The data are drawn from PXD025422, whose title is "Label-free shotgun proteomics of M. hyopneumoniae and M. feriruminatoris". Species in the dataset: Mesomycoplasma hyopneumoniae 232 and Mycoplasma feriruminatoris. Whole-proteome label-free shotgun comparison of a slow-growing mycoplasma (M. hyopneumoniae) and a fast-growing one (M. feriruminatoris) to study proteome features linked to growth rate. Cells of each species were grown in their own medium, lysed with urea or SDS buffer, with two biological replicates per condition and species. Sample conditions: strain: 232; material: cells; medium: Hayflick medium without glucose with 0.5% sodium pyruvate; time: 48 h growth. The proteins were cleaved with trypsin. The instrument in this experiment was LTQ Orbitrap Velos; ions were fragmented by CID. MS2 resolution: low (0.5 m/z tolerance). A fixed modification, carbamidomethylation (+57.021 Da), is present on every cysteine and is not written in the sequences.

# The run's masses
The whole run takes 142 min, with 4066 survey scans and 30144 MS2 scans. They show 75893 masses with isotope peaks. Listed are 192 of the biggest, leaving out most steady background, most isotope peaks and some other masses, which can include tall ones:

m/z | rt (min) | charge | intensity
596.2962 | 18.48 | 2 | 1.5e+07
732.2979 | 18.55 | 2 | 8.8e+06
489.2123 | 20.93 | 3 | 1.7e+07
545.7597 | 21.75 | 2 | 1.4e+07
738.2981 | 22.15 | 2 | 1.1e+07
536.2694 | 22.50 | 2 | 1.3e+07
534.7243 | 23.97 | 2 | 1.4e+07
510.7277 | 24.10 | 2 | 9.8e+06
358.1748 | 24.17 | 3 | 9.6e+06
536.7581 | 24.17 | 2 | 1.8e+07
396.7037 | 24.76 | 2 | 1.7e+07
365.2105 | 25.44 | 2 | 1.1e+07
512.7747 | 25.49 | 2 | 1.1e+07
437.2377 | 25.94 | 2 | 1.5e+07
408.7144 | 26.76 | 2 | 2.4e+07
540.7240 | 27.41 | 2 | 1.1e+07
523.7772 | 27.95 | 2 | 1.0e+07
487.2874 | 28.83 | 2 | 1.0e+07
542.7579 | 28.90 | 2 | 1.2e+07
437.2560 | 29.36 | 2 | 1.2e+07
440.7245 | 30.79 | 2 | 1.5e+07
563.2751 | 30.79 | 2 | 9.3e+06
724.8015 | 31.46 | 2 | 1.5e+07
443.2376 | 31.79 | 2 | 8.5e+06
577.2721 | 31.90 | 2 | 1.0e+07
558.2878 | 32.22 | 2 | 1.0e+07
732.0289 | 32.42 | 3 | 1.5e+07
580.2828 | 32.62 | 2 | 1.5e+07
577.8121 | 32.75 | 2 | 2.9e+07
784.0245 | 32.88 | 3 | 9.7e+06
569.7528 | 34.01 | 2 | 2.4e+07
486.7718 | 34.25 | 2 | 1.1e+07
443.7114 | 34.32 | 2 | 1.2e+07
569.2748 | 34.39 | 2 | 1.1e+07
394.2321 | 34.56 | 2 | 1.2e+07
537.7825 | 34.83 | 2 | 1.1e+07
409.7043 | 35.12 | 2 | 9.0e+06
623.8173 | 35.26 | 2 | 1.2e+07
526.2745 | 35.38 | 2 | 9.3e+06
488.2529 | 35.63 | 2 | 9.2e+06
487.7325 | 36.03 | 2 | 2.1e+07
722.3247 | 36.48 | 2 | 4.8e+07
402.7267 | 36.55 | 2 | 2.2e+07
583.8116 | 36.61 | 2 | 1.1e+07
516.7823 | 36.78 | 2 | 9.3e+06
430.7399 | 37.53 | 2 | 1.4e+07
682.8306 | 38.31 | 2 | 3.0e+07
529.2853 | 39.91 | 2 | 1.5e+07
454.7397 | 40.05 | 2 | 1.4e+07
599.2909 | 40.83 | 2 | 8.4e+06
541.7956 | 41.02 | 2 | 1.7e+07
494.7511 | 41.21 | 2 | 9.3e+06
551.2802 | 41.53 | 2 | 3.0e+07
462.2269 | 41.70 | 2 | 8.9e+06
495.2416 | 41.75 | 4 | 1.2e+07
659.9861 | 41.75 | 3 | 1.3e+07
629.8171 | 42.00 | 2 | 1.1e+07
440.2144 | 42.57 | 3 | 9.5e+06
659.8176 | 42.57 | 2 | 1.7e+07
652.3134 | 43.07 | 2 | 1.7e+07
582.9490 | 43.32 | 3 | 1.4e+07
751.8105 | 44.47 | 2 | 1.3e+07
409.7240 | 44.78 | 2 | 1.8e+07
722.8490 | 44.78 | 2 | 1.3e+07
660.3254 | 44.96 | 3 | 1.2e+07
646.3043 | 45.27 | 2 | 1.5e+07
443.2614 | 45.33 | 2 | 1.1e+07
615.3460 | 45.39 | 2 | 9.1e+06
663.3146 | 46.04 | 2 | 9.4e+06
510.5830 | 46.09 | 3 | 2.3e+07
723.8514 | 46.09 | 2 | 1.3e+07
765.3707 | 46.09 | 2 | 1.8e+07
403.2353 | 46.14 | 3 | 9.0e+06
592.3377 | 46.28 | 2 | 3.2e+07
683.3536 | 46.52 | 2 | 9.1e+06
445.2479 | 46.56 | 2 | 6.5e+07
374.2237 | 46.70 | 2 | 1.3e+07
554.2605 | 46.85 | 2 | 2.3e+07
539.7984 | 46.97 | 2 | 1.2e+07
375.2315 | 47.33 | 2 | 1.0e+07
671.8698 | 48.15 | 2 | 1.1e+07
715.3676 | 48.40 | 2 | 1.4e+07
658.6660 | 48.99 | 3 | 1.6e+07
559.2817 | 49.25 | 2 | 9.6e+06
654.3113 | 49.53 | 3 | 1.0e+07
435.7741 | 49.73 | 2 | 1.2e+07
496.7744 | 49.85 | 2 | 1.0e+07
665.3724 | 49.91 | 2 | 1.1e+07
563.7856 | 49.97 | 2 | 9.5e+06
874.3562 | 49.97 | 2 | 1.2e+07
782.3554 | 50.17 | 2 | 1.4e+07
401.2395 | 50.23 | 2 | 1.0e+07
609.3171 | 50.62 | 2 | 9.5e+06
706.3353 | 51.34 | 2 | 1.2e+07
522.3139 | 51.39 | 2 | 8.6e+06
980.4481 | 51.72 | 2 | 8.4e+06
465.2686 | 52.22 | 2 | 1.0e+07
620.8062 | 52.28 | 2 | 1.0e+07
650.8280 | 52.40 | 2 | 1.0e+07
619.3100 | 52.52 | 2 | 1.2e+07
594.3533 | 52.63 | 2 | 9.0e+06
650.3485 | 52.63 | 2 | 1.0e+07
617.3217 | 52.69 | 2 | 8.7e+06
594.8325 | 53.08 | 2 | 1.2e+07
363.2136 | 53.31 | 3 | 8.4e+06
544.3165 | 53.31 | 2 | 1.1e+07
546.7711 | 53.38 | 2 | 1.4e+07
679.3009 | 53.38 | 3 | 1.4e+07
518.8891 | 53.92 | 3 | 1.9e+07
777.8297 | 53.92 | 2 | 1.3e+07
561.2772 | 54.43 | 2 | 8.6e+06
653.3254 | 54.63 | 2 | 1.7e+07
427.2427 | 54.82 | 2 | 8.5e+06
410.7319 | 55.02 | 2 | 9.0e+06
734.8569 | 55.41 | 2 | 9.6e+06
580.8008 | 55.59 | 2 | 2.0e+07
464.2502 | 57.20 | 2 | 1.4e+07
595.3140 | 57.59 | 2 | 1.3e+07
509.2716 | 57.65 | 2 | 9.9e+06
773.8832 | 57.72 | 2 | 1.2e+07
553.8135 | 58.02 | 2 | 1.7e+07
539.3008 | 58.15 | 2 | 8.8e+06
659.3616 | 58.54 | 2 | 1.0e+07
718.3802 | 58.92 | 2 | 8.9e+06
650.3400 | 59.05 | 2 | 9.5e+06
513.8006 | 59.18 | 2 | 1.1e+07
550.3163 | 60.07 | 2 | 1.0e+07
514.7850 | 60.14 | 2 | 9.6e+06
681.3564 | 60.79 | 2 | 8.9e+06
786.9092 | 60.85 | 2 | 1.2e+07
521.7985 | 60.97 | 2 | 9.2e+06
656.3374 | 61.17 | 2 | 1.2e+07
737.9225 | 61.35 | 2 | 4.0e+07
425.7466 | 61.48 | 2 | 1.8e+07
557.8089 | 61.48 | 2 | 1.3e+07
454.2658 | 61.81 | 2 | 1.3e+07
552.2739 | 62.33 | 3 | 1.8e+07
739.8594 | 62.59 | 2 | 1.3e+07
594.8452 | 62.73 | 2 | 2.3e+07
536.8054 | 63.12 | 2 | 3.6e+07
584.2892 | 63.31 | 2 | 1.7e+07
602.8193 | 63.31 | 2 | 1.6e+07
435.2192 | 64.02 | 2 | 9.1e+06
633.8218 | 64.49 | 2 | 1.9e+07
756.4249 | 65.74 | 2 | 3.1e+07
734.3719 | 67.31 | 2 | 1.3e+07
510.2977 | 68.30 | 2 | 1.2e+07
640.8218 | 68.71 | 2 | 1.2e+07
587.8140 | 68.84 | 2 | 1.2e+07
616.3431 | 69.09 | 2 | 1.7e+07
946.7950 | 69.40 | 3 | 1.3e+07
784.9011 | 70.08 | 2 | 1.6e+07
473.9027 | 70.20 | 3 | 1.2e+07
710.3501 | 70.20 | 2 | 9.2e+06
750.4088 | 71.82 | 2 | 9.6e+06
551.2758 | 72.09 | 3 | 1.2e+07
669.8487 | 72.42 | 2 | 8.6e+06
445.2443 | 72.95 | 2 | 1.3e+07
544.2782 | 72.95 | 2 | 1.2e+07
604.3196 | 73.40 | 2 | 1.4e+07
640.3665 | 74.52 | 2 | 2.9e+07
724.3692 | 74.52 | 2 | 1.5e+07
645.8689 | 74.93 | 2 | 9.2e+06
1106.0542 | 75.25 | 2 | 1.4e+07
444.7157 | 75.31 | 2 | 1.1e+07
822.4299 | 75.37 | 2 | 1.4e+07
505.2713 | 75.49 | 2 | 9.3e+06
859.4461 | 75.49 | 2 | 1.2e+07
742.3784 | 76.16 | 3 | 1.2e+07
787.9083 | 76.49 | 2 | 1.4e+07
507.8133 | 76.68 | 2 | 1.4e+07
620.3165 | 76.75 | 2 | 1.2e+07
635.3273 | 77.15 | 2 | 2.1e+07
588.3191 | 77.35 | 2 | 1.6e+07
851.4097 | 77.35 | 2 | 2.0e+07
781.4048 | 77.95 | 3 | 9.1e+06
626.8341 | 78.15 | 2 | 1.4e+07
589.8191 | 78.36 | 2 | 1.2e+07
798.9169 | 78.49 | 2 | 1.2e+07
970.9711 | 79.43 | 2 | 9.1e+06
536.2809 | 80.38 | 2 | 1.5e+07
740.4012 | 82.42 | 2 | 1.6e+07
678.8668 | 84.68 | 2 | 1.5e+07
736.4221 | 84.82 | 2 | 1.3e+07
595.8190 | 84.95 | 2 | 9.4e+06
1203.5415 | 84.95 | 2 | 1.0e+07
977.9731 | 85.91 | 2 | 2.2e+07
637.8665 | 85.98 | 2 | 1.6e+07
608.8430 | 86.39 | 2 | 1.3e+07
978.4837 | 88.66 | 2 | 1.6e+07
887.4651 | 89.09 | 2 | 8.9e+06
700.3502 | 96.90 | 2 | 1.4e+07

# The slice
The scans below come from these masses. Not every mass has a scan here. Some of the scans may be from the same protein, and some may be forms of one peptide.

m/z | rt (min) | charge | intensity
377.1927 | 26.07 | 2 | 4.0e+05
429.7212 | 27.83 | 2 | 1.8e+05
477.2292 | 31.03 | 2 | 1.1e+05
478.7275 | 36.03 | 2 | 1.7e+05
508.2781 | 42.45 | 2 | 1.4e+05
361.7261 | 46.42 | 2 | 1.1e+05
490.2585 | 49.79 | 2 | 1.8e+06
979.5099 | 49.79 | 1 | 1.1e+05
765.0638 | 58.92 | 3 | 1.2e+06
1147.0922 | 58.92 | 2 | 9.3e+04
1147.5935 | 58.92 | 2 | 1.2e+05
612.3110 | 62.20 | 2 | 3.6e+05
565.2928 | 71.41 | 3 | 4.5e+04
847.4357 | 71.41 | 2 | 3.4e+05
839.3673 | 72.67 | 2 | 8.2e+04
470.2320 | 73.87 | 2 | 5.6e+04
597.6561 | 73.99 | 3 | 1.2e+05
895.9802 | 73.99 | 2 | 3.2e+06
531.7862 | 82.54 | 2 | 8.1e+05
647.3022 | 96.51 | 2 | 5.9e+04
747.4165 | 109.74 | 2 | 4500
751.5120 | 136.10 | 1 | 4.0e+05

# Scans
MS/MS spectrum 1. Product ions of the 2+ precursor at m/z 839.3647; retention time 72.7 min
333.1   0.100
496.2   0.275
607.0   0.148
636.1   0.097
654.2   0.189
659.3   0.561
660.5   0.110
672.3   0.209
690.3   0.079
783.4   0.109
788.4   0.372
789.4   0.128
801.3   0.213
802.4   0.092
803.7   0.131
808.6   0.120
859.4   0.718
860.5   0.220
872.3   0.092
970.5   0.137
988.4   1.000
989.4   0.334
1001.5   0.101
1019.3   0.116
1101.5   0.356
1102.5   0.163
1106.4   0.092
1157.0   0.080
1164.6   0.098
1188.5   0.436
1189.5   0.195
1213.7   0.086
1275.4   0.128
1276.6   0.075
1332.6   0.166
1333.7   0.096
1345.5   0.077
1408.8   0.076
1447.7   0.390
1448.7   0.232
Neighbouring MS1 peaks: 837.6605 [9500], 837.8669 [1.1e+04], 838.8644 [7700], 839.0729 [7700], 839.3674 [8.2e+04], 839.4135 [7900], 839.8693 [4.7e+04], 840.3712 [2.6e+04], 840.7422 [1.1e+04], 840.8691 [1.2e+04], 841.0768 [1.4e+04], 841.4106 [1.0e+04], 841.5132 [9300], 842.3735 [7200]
Suggested sequence: TEDGSSLEAEYYWK
Posterior probability: 99%
What each peak is:
m/z 333.1: y2
m/z 496.2: y3
m/z 659.3: y4
m/z 660.5: y4 isotope
m/z 672.3: b7-18
m/z 690.3: b7
m/z 788.4: y5
m/z 789.4: y5 isotope
m/z 801.3: b8-18
m/z 802.4: b8-18 isotope
m/z 859.4: y6
m/z 860.5: y6 isotope
m/z 872.3: b9-18
m/z 970.5: y7-18
m/z 988.4: y7
m/z 989.4: y7 isotope
m/z 1001.5: b10-18
m/z 1019.3: b10
m/z 1101.5: y8
m/z 1102.5: y8 isotope
m/z 1188.5: y9
m/z 1189.5: y9 isotope
m/z 1332.6: y11
m/z 1333.7: y11 isotope
m/z 1345.5: b12
m/z 1447.7: y12
m/z 1448.7: y12 isotope

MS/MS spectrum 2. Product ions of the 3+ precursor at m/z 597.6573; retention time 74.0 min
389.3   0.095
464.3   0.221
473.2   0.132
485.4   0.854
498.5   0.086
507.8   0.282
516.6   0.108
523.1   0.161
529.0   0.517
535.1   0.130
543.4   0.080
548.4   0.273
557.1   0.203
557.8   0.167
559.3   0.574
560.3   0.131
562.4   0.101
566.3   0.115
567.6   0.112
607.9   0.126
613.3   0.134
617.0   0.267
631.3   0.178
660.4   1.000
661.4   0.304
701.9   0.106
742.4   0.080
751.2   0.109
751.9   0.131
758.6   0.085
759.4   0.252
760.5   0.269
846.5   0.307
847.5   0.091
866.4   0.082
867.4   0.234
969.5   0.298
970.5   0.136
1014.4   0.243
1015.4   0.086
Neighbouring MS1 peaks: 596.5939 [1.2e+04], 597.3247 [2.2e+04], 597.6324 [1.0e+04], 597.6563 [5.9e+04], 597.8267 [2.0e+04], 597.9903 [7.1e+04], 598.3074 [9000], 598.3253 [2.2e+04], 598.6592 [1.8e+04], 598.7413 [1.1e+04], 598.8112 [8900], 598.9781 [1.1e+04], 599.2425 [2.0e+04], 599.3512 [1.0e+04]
Suggested sequence: IGTPYVENASVTGIIEK
Posterior probability: 90%
What each peak is:
m/z 389.3: y3
m/z 464.3: b9-18^2+
m/z 473.2: b9^2+
m/z 516.6: y10^2+ or b10^2+
m/z 559.3: y5
m/z 560.3: y5 isotope
m/z 566.3: b11^2+
m/z 607.9: b12-18^2+
m/z 613.3: b6-18
m/z 617.0: b12^2+
m/z 631.3: b6
m/z 660.4: y6
m/z 661.4: y6 isotope
m/z 701.9: b14^2+
m/z 742.4: b7-18 or y7-17
m/z 758.6: b15^2+
m/z 759.4: y7
m/z 760.5: y14^2+ or b7
m/z 846.5: y8
m/z 847.5: y8 isotope
m/z 1014.4: b10-18 or y10-17

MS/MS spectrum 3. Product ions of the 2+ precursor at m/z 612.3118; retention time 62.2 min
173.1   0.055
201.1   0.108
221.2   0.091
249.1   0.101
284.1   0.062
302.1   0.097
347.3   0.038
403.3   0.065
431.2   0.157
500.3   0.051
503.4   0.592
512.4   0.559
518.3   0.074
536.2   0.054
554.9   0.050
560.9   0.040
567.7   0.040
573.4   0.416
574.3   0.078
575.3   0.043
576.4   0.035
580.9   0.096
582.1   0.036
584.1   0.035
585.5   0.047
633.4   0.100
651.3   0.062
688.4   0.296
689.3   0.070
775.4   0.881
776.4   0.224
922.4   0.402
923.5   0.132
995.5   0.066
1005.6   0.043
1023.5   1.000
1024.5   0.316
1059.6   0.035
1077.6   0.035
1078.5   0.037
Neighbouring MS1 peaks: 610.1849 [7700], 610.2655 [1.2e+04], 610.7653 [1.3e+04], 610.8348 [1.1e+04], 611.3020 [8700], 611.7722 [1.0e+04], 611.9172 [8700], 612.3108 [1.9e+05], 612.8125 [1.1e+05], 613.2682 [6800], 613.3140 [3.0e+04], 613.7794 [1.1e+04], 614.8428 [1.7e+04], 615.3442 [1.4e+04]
Suggested sequence: SITFSDPESIK
Posterior probability: 99%
What each peak is:
m/z 173.1: a2
m/z 201.1: b2
m/z 284.1: b3-18
m/z 302.1: b3
m/z 347.3: y3
m/z 431.2: b4-18
m/z 503.4: y9-18^2+
m/z 512.4: y9^2+
m/z 518.3: b5-18
m/z 536.2: b5
m/z 573.4: y5
m/z 574.3: y5 isotope
m/z 633.4: b6-18
m/z 651.3: b6
m/z 688.4: y6
m/z 689.3: y6 isotope
m/z 775.4: y7
m/z 776.4: y7 isotope
m/z 922.4: y8
m/z 923.5: y8 isotope
m/z 1005.6: y9-18
m/z 1023.5: y9
m/z 1024.5: y9 isotope
m/z 1059.6: b10-18
m/z 1077.6: b10

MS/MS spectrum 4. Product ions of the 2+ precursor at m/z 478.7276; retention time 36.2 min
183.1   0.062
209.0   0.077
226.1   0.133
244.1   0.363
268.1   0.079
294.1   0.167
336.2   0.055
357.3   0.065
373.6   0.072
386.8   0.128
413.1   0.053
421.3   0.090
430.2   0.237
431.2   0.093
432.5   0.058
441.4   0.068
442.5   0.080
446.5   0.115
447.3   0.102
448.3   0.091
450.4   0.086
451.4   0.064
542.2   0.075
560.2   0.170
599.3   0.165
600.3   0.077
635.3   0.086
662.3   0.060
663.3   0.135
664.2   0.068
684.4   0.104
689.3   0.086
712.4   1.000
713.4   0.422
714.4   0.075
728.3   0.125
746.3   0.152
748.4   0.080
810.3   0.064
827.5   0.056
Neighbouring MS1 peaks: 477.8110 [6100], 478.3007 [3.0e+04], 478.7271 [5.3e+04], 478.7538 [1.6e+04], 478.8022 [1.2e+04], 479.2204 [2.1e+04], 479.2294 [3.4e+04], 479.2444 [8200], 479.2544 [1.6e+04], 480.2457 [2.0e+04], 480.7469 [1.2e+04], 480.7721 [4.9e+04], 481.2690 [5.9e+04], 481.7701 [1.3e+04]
Suggested sequence: unknown

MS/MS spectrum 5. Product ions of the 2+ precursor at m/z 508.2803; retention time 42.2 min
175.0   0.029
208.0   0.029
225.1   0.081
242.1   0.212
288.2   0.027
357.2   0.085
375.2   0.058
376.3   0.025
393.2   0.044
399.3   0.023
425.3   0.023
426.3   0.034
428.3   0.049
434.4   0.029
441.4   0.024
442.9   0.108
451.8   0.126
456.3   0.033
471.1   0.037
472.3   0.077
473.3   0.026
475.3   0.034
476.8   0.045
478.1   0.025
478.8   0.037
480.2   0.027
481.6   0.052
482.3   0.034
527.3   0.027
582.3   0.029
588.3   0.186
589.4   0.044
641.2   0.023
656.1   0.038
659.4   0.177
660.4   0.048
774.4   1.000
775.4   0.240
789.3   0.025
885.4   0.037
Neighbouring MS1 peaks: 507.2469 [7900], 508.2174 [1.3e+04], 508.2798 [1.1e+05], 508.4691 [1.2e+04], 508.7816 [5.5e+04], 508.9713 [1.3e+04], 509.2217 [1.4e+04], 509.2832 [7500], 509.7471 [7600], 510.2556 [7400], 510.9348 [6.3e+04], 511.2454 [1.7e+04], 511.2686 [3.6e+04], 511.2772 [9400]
Suggested sequence: LQDAVNSLR
Posterior probability: 99%
What each peak is:
m/z 175.0: y1
m/z 225.1: b2-17
m/z 242.1: b2
m/z 288.2: y2
m/z 357.2: b3
m/z 375.2: y3
m/z 428.3: b4
m/z 442.9: y8-18^2+
m/z 451.8: y8^2+
m/z 472.3: y4-17
m/z 473.3: y4-17 isotope
m/z 527.3: b5
m/z 588.3: y5
m/z 589.4: y5 isotope
m/z 659.4: y6
m/z 660.4: y6 isotope
m/z 774.4: y7
m/z 775.4: y7 isotope
m/z 885.4: y8-17

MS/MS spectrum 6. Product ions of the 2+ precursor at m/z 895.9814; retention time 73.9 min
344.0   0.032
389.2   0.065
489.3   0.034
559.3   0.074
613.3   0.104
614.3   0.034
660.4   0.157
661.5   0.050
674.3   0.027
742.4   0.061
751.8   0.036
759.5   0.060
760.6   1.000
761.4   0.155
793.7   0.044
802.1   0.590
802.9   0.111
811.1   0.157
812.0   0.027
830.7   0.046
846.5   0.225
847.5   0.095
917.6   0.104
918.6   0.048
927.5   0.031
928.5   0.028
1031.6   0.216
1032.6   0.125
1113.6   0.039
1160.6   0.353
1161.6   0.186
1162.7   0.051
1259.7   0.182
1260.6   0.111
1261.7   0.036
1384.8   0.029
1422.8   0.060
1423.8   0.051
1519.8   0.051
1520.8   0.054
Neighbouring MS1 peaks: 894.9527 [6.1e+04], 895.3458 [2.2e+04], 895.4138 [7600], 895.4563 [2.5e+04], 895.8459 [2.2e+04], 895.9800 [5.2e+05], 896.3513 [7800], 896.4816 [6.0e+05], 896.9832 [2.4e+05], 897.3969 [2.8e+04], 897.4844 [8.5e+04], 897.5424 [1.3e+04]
Same neutral mass as scan 2, in a different charge state and at about the same time. Recurring here: that scan's y3, y5, y6, y7 and y8.
Suggested sequence: IGTPYVENASVTGIIEK
Posterior probability: 99%
What each peak is:
m/z 389.2: y3
m/z 559.3: y5
m/z 613.3: b6-18
m/z 660.4: y6
m/z 661.5: y6 isotope
m/z 742.4: b7-18
m/z 759.5: y7
m/z 760.6: y14^2+
m/z 802.1: y15-18^2+
m/z 811.1: y15^2+
m/z 846.5: y8
m/z 847.5: y8 isotope
m/z 917.6: y9
m/z 918.6: y9 isotope
m/z 927.5: b9-18
m/z 1031.6: y10
m/z 1113.6: b11-18
m/z 1160.6: y11
m/z 1161.6: y11 isotope
m/z 1259.7: y12
m/z 1260.6: y12 isotope
m/z 1384.8: b14-18
m/z 1422.8: y13
m/z 1423.8: y13 isotope
m/z 1519.8: y14
m/z 1520.8: y14 isotope

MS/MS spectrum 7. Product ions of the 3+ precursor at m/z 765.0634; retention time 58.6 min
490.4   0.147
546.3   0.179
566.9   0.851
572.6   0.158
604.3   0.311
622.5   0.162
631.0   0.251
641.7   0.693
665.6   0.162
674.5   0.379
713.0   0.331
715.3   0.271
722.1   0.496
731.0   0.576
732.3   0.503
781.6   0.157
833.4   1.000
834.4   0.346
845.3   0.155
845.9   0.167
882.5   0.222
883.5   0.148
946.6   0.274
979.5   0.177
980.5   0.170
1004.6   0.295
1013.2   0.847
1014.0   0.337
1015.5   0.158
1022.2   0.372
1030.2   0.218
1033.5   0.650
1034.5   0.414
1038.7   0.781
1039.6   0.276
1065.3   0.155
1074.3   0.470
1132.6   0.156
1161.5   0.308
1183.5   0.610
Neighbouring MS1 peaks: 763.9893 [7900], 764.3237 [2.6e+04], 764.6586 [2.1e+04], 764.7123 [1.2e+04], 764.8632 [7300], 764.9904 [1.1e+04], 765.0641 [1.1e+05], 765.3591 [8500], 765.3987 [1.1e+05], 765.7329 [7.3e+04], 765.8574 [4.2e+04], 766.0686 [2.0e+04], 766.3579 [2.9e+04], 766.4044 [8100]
Suggested sequence: HIPVVTQGSNVQSLTQDDGVAK
Posterior probability: 99%
What each peak is:
m/z 546.3: b5
m/z 566.9: b11^2+
m/z 604.3: y6
m/z 631.0: y12^2+ or b12^2+
m/z 674.5: b13^2+
m/z 715.3: y7-17
m/z 731.0: b14^2+
m/z 732.3: y7
m/z 781.6: b15^2+
m/z 833.4: y8
m/z 834.4: y8 isotope
m/z 845.9: b16^2+
m/z 946.6: y9
m/z 1015.5: b10-18 or y10-18
m/z 1022.2: y20^2+
m/z 1033.5: y10 or b10
m/z 1038.7: b20^2+
m/z 1074.3: b21^2+
m/z 1132.6: b11
m/z 1161.5: y11

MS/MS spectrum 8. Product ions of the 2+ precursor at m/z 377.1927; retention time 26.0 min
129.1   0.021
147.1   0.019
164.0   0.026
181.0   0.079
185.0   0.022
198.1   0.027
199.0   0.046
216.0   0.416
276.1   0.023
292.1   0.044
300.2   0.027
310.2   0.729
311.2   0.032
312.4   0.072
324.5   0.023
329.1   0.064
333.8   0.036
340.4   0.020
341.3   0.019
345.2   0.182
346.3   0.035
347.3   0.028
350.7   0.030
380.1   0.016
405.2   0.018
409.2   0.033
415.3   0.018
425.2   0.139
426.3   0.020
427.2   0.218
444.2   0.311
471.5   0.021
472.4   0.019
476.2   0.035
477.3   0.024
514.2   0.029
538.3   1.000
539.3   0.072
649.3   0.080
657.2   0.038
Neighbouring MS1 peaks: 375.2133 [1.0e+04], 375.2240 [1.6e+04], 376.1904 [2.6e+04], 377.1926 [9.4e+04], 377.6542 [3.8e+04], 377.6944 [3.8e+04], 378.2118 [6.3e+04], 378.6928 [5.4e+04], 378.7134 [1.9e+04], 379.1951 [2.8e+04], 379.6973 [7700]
Suggested sequence: no peptide assigned

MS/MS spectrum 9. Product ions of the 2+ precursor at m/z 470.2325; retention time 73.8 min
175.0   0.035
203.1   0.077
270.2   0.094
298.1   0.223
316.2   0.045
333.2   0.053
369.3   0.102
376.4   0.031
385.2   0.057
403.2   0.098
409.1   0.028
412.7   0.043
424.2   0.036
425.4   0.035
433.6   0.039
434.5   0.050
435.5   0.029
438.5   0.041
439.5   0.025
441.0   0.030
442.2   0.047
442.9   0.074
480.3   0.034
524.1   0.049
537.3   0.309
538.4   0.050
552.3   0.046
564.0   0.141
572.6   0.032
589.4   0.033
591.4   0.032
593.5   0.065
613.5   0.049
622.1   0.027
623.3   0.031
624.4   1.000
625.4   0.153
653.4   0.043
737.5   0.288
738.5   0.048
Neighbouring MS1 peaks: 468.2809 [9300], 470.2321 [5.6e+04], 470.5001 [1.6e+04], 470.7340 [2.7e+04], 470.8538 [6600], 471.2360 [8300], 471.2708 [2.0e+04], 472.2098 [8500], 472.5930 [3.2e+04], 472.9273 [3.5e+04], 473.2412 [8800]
Suggested sequence: DSISGFWK
Posterior probability: 99%
What each peak is:
m/z 175.0: a2
m/z 203.1: b2
m/z 298.1: b3-18
m/z 316.2: b3
m/z 333.2: y2
m/z 369.3: y6^2+
m/z 385.2: b4-18
m/z 403.2: b4
m/z 442.2: b5-18
m/z 480.3: y3
m/z 537.3: y4
m/z 538.4: y4 isotope
m/z 589.4: b6-18
m/z 624.4: y5
m/z 625.4: y5 isotope
m/z 737.5: y6
m/z 738.5: y6 isotope

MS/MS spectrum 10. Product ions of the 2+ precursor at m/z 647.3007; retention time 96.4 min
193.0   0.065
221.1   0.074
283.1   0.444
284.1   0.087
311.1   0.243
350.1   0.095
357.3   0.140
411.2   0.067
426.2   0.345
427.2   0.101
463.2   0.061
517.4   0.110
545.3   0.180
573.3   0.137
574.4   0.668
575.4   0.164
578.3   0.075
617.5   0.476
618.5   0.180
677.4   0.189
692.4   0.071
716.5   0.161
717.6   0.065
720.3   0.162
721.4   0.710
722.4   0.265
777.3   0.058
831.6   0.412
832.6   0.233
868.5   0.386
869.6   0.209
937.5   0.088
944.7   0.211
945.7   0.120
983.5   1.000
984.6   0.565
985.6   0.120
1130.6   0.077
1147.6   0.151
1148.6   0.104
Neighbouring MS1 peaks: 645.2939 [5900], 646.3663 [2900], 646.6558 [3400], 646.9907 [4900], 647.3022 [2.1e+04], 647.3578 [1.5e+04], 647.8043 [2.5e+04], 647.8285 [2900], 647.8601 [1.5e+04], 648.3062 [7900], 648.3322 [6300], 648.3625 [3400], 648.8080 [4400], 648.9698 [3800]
Suggested sequence: YFDFFGCPIK
Posterior probability: 99%
What each peak is:
m/z 283.1: a2
m/z 311.1: b2
m/z 357.3: y3
m/z 426.2: b3
m/z 427.2: b3 isotope
m/z 517.4: y4
m/z 545.3: a4
m/z 573.3: b4
m/z 574.4: y5
m/z 575.4: y5 isotope
m/z 692.4: a5
m/z 720.3: b5
m/z 721.4: y6
m/z 722.4: y6 isotope
m/z 777.3: b6
m/z 868.5: y7
m/z 869.6: y7 isotope
m/z 937.5: b7
m/z 983.5: y8
m/z 984.6: y8 isotope
m/z 1130.6: y9
m/z 1147.6: b9
m/z 1148.6: b9 isotope

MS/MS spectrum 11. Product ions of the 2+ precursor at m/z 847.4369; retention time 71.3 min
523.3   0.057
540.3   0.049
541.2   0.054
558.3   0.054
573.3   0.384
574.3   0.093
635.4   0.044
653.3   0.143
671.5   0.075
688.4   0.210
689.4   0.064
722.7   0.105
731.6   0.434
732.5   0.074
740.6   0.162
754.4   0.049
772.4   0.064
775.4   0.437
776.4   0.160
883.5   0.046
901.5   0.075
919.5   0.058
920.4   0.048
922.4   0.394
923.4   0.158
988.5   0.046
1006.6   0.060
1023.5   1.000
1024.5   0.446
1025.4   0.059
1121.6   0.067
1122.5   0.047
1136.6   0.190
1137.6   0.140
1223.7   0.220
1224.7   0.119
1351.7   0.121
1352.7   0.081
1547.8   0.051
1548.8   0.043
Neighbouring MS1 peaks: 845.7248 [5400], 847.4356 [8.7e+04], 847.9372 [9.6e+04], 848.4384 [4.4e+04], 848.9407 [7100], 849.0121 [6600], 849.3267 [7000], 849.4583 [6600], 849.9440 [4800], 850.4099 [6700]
Compared with scan 3, the neutral mass is about 470.25 Da heavier. The peaks in common include scan 3's y5, y6, y7, y8 and y9. Moved by the same mass: that scan's b2 to 671.5 (b6 here), b3 to 772.4 (b7 here), b5 to 1006.6 (b9 here), b6 to 1121.6 (b10 here), b10 to 1547.8 (b14 here).
Suggested sequence: TLQQSITFSDPESIK
Posterior probability: 99%
What each peak is:
m/z 540.3: b5-18
m/z 541.2: b5-17
m/z 558.3: b5
m/z 573.3: y5
m/z 574.3: y5 isotope
m/z 653.3: b6-18
m/z 671.5: b6
m/z 688.4: y6
m/z 689.4: y6 isotope
m/z 731.6: y13-18^2+
m/z 740.6: y13^2+
m/z 754.4: b7-18
m/z 772.4: b7
m/z 775.4: y7
m/z 776.4: y7 isotope
m/z 901.5: b8-18
m/z 919.5: b8
m/z 922.4: y8
m/z 923.4: y8 isotope
m/z 988.5: b9-18
m/z 1006.6: b9
m/z 1023.5: y9
m/z 1024.5: y9 isotope
m/z 1121.6: b10
m/z 1122.5: b10 isotope
m/z 1136.6: y10
m/z 1137.6: y10 isotope
m/z 1223.7: y11
m/z 1224.7: y11 isotope
m/z 1351.7: y12
m/z 1352.7: y12 isotope
m/z 1547.8: b14
m/z 1548.8: b14 isotope

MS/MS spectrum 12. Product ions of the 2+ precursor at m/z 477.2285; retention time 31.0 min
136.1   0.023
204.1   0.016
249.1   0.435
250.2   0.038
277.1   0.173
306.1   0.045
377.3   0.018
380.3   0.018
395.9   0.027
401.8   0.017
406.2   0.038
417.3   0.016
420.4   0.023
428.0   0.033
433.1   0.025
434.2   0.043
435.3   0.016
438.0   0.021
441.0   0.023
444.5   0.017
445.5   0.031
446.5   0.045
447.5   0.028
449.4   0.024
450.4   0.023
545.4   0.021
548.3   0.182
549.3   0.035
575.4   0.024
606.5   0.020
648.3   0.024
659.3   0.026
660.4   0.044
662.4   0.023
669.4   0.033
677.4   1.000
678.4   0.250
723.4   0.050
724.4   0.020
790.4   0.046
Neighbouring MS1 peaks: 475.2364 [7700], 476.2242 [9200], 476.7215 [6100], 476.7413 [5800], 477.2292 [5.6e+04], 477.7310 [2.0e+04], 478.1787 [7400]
Suggested sequence: YIENQMR
Posterior probability: 99%
What each peak is:
m/z 249.1: a2
m/z 277.1: b2
m/z 306.1: y2
m/z 395.9: y6^2+
m/z 406.2: b3
m/z 434.2: y3
m/z 435.3: y3 isotope
m/z 548.3: y4
m/z 549.3: y4 isotope
m/z 648.3: b5
m/z 659.3: y5-18
m/z 660.4: y5-17
m/z 677.4: y5
m/z 678.4: y5 isotope
m/z 790.4: y6

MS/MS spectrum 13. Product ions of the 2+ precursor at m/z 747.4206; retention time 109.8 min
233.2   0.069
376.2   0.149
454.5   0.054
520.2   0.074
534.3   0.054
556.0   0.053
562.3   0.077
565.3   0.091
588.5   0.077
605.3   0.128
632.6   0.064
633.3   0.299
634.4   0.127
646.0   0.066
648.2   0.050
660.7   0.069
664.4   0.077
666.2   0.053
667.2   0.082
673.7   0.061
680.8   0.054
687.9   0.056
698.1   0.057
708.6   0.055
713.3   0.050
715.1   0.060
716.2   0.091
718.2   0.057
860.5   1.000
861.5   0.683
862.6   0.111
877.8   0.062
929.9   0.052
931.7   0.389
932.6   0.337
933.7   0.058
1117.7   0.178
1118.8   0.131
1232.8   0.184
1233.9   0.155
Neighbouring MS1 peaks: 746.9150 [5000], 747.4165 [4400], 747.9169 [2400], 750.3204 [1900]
Suggested sequence: FLDWAPVVFISAK at M+1
Posterior probability: 90%
What each peak is:
m/z 233.2: a2
m/z 376.2: b3
m/z 534.3: a4
m/z 562.3: b4
m/z 565.3: y5
m/z 605.3: a5
m/z 633.3: b5
m/z 634.4: b5 isotope
m/z 664.4: y6
m/z 860.5: y8
m/z 861.5: y8 isotope
m/z 931.7: y9
m/z 1117.7: y10
m/z 1118.8: y10 isotope
m/z 1232.8: y11
m/z 1233.9: y11 isotope

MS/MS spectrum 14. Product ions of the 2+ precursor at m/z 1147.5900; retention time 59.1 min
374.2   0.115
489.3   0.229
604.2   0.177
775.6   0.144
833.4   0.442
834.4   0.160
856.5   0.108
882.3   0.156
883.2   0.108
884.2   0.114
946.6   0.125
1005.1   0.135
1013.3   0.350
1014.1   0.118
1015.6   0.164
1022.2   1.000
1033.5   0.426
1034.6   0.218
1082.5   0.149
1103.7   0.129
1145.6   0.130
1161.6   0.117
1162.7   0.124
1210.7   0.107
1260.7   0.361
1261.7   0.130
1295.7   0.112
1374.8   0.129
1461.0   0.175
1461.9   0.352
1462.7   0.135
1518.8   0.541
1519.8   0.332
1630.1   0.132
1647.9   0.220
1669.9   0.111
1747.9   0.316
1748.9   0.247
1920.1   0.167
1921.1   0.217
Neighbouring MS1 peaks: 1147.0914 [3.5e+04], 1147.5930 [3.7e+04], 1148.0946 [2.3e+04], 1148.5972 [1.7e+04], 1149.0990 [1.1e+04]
Relative to scan 7, the neutral mass is about 1.00 Da heavier. Recurring here: that scan's y6, y8, y9 and y11.
Suggested sequence: HIPVVTQGSN[Deamidated]VQSLTQDDGVAK
Posterior probability: 85%
What each peak is:
m/z 374.2: y4
m/z 489.3: y5
m/z 604.2: y6
m/z 775.6: b7
m/z 833.4: y8
m/z 834.4: y8 isotope
m/z 946.6: y9
m/z 1015.6: y10-18
m/z 1033.5: y10
m/z 1161.6: y11
m/z 1260.7: y12
m/z 1461.9: b14
m/z 1519.8: y15
m/z 1647.9: y16
m/z 1921.1: b18

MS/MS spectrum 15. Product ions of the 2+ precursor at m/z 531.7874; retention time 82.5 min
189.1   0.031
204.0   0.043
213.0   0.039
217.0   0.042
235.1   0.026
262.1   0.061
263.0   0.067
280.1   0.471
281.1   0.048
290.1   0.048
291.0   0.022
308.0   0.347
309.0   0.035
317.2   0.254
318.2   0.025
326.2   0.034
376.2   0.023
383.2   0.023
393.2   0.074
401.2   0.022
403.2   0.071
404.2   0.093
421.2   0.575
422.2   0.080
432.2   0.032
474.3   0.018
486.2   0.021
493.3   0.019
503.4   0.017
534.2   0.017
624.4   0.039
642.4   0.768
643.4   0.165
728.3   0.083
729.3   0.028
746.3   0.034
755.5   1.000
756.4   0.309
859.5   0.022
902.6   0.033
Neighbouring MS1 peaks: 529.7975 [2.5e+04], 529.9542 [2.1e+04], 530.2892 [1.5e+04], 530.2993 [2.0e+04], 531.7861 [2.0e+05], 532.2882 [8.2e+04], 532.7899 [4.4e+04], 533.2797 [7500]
Suggested sequence: CFILPDLGK
Posterior probability: 99%
What each peak is:
m/z 204.0: y2
m/z 280.1: a2
m/z 290.1: b2-18
m/z 308.0: b2
m/z 317.2: y3
m/z 393.2: a3
m/z 403.2: b3-18
m/z 404.2: b3-17
m/z 421.2: b3
m/z 422.2: b3 isotope
m/z 432.2: y4
m/z 534.2: b4
m/z 624.4: y6-18
m/z 642.4: y6
m/z 643.4: y6 isotope
m/z 728.3: b6-18
m/z 729.3: b6-18 isotope
m/z 746.3: b6
m/z 755.5: y7
m/z 756.4: y7 isotope
m/z 859.5: b7
m/z 902.6: y8

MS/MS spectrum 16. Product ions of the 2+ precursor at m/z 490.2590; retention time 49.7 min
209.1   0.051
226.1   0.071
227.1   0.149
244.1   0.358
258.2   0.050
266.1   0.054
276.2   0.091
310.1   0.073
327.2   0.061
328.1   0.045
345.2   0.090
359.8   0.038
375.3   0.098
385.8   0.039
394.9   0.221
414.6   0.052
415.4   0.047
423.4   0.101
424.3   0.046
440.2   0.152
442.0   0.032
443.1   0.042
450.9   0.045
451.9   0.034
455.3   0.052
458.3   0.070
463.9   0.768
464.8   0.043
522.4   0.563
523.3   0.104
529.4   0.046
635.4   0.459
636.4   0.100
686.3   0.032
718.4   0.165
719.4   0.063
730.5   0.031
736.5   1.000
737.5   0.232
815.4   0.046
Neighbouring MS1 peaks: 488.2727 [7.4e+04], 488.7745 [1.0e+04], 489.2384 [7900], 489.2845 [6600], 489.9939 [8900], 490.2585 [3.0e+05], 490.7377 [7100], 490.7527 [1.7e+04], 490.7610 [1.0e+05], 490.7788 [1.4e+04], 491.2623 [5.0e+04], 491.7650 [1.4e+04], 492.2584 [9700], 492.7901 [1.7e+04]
Suggested sequence: DQTIFVEK
Posterior probability: 99%
What each peak is:
m/z 226.1: b2-18
m/z 227.1: b2-17
m/z 244.1: b2
m/z 258.2: y2-18
m/z 276.2: y2
m/z 327.2: b3-18
m/z 345.2: b3
m/z 375.3: y3
m/z 440.2: b4-18
m/z 458.3: b4
m/z 522.4: y4
m/z 523.3: y4 isotope
m/z 635.4: y5
m/z 636.4: y5 isotope
m/z 686.3: b6-18
m/z 718.4: y6-18
m/z 736.5: y6
m/z 737.5: y6 isotope
m/z 815.4: b7-18

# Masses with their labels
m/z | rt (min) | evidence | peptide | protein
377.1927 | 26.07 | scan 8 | not assigned | -
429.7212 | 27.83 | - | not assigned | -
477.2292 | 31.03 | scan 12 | YIENQMR | der
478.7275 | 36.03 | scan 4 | not assigned | -
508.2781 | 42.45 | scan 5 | LQDAVNSLR | mhp017
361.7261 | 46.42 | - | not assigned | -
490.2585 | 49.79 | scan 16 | DQTIFVEK | rplU
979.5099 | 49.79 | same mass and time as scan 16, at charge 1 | DQTIFVEK | rplU
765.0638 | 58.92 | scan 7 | HIPVVTQGSNVQSLTQDDGVAK | -
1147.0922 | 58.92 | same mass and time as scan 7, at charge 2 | HIPVVTQGSNVQSLTQDDGVAK | -
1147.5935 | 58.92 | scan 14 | HIPVVTQGSN[Deamidated]VQSLTQDDGVAK | -
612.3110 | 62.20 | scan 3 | SITFSDPESIK | lon
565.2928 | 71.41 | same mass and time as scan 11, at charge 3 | TLQQSITFSDPESIK | lon
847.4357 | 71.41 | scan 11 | TLQQSITFSDPESIK | lon
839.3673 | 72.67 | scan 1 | TEDGSSLEAEYYWK | mhp017
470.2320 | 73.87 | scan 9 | DSISGFWK | der
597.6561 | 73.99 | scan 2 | IGTPYVENASVTGIIEK | rplU
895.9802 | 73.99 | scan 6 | IGTPYVENASVTGIIEK | rplU
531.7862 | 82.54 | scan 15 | CFILPDLGK | -
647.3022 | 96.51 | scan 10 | YFDFFGCPIK | der
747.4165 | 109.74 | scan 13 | FLDWAPVVFISAK at M+1 | der
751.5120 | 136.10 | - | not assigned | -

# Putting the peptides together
- Scans 1 and 5: 2 peptides of Uncharacterized protein (mhp017, Q602D3, Mesomycoplasma hyopneumoniae). These scans cover residues 133-141 and 236-249 of its 288 residues.
- Scans 2, 6 and 16: 2 peptides of Large ribosomal subunit protein bL21 (rplU, Q601F2, Mesomycoplasma hyopneumoniae). These scans cover residues 17-24 and 45-61 of its 99 residues.
- Scans 3 and 11: 2 peptides of Lon protease (lon, Q600B5, Mesomycoplasma hyopneumoniae). These scans cover residues 20-34 of its 870 residues.
- Scans 9, 10, 12 and 13: 4 peptides of GTPase Der (der, Q601X6, Mesomycoplasma hyopneumoniae). These scans cover residues 207-214, 314-326, 407-413 and 415-424 of its 433 residues.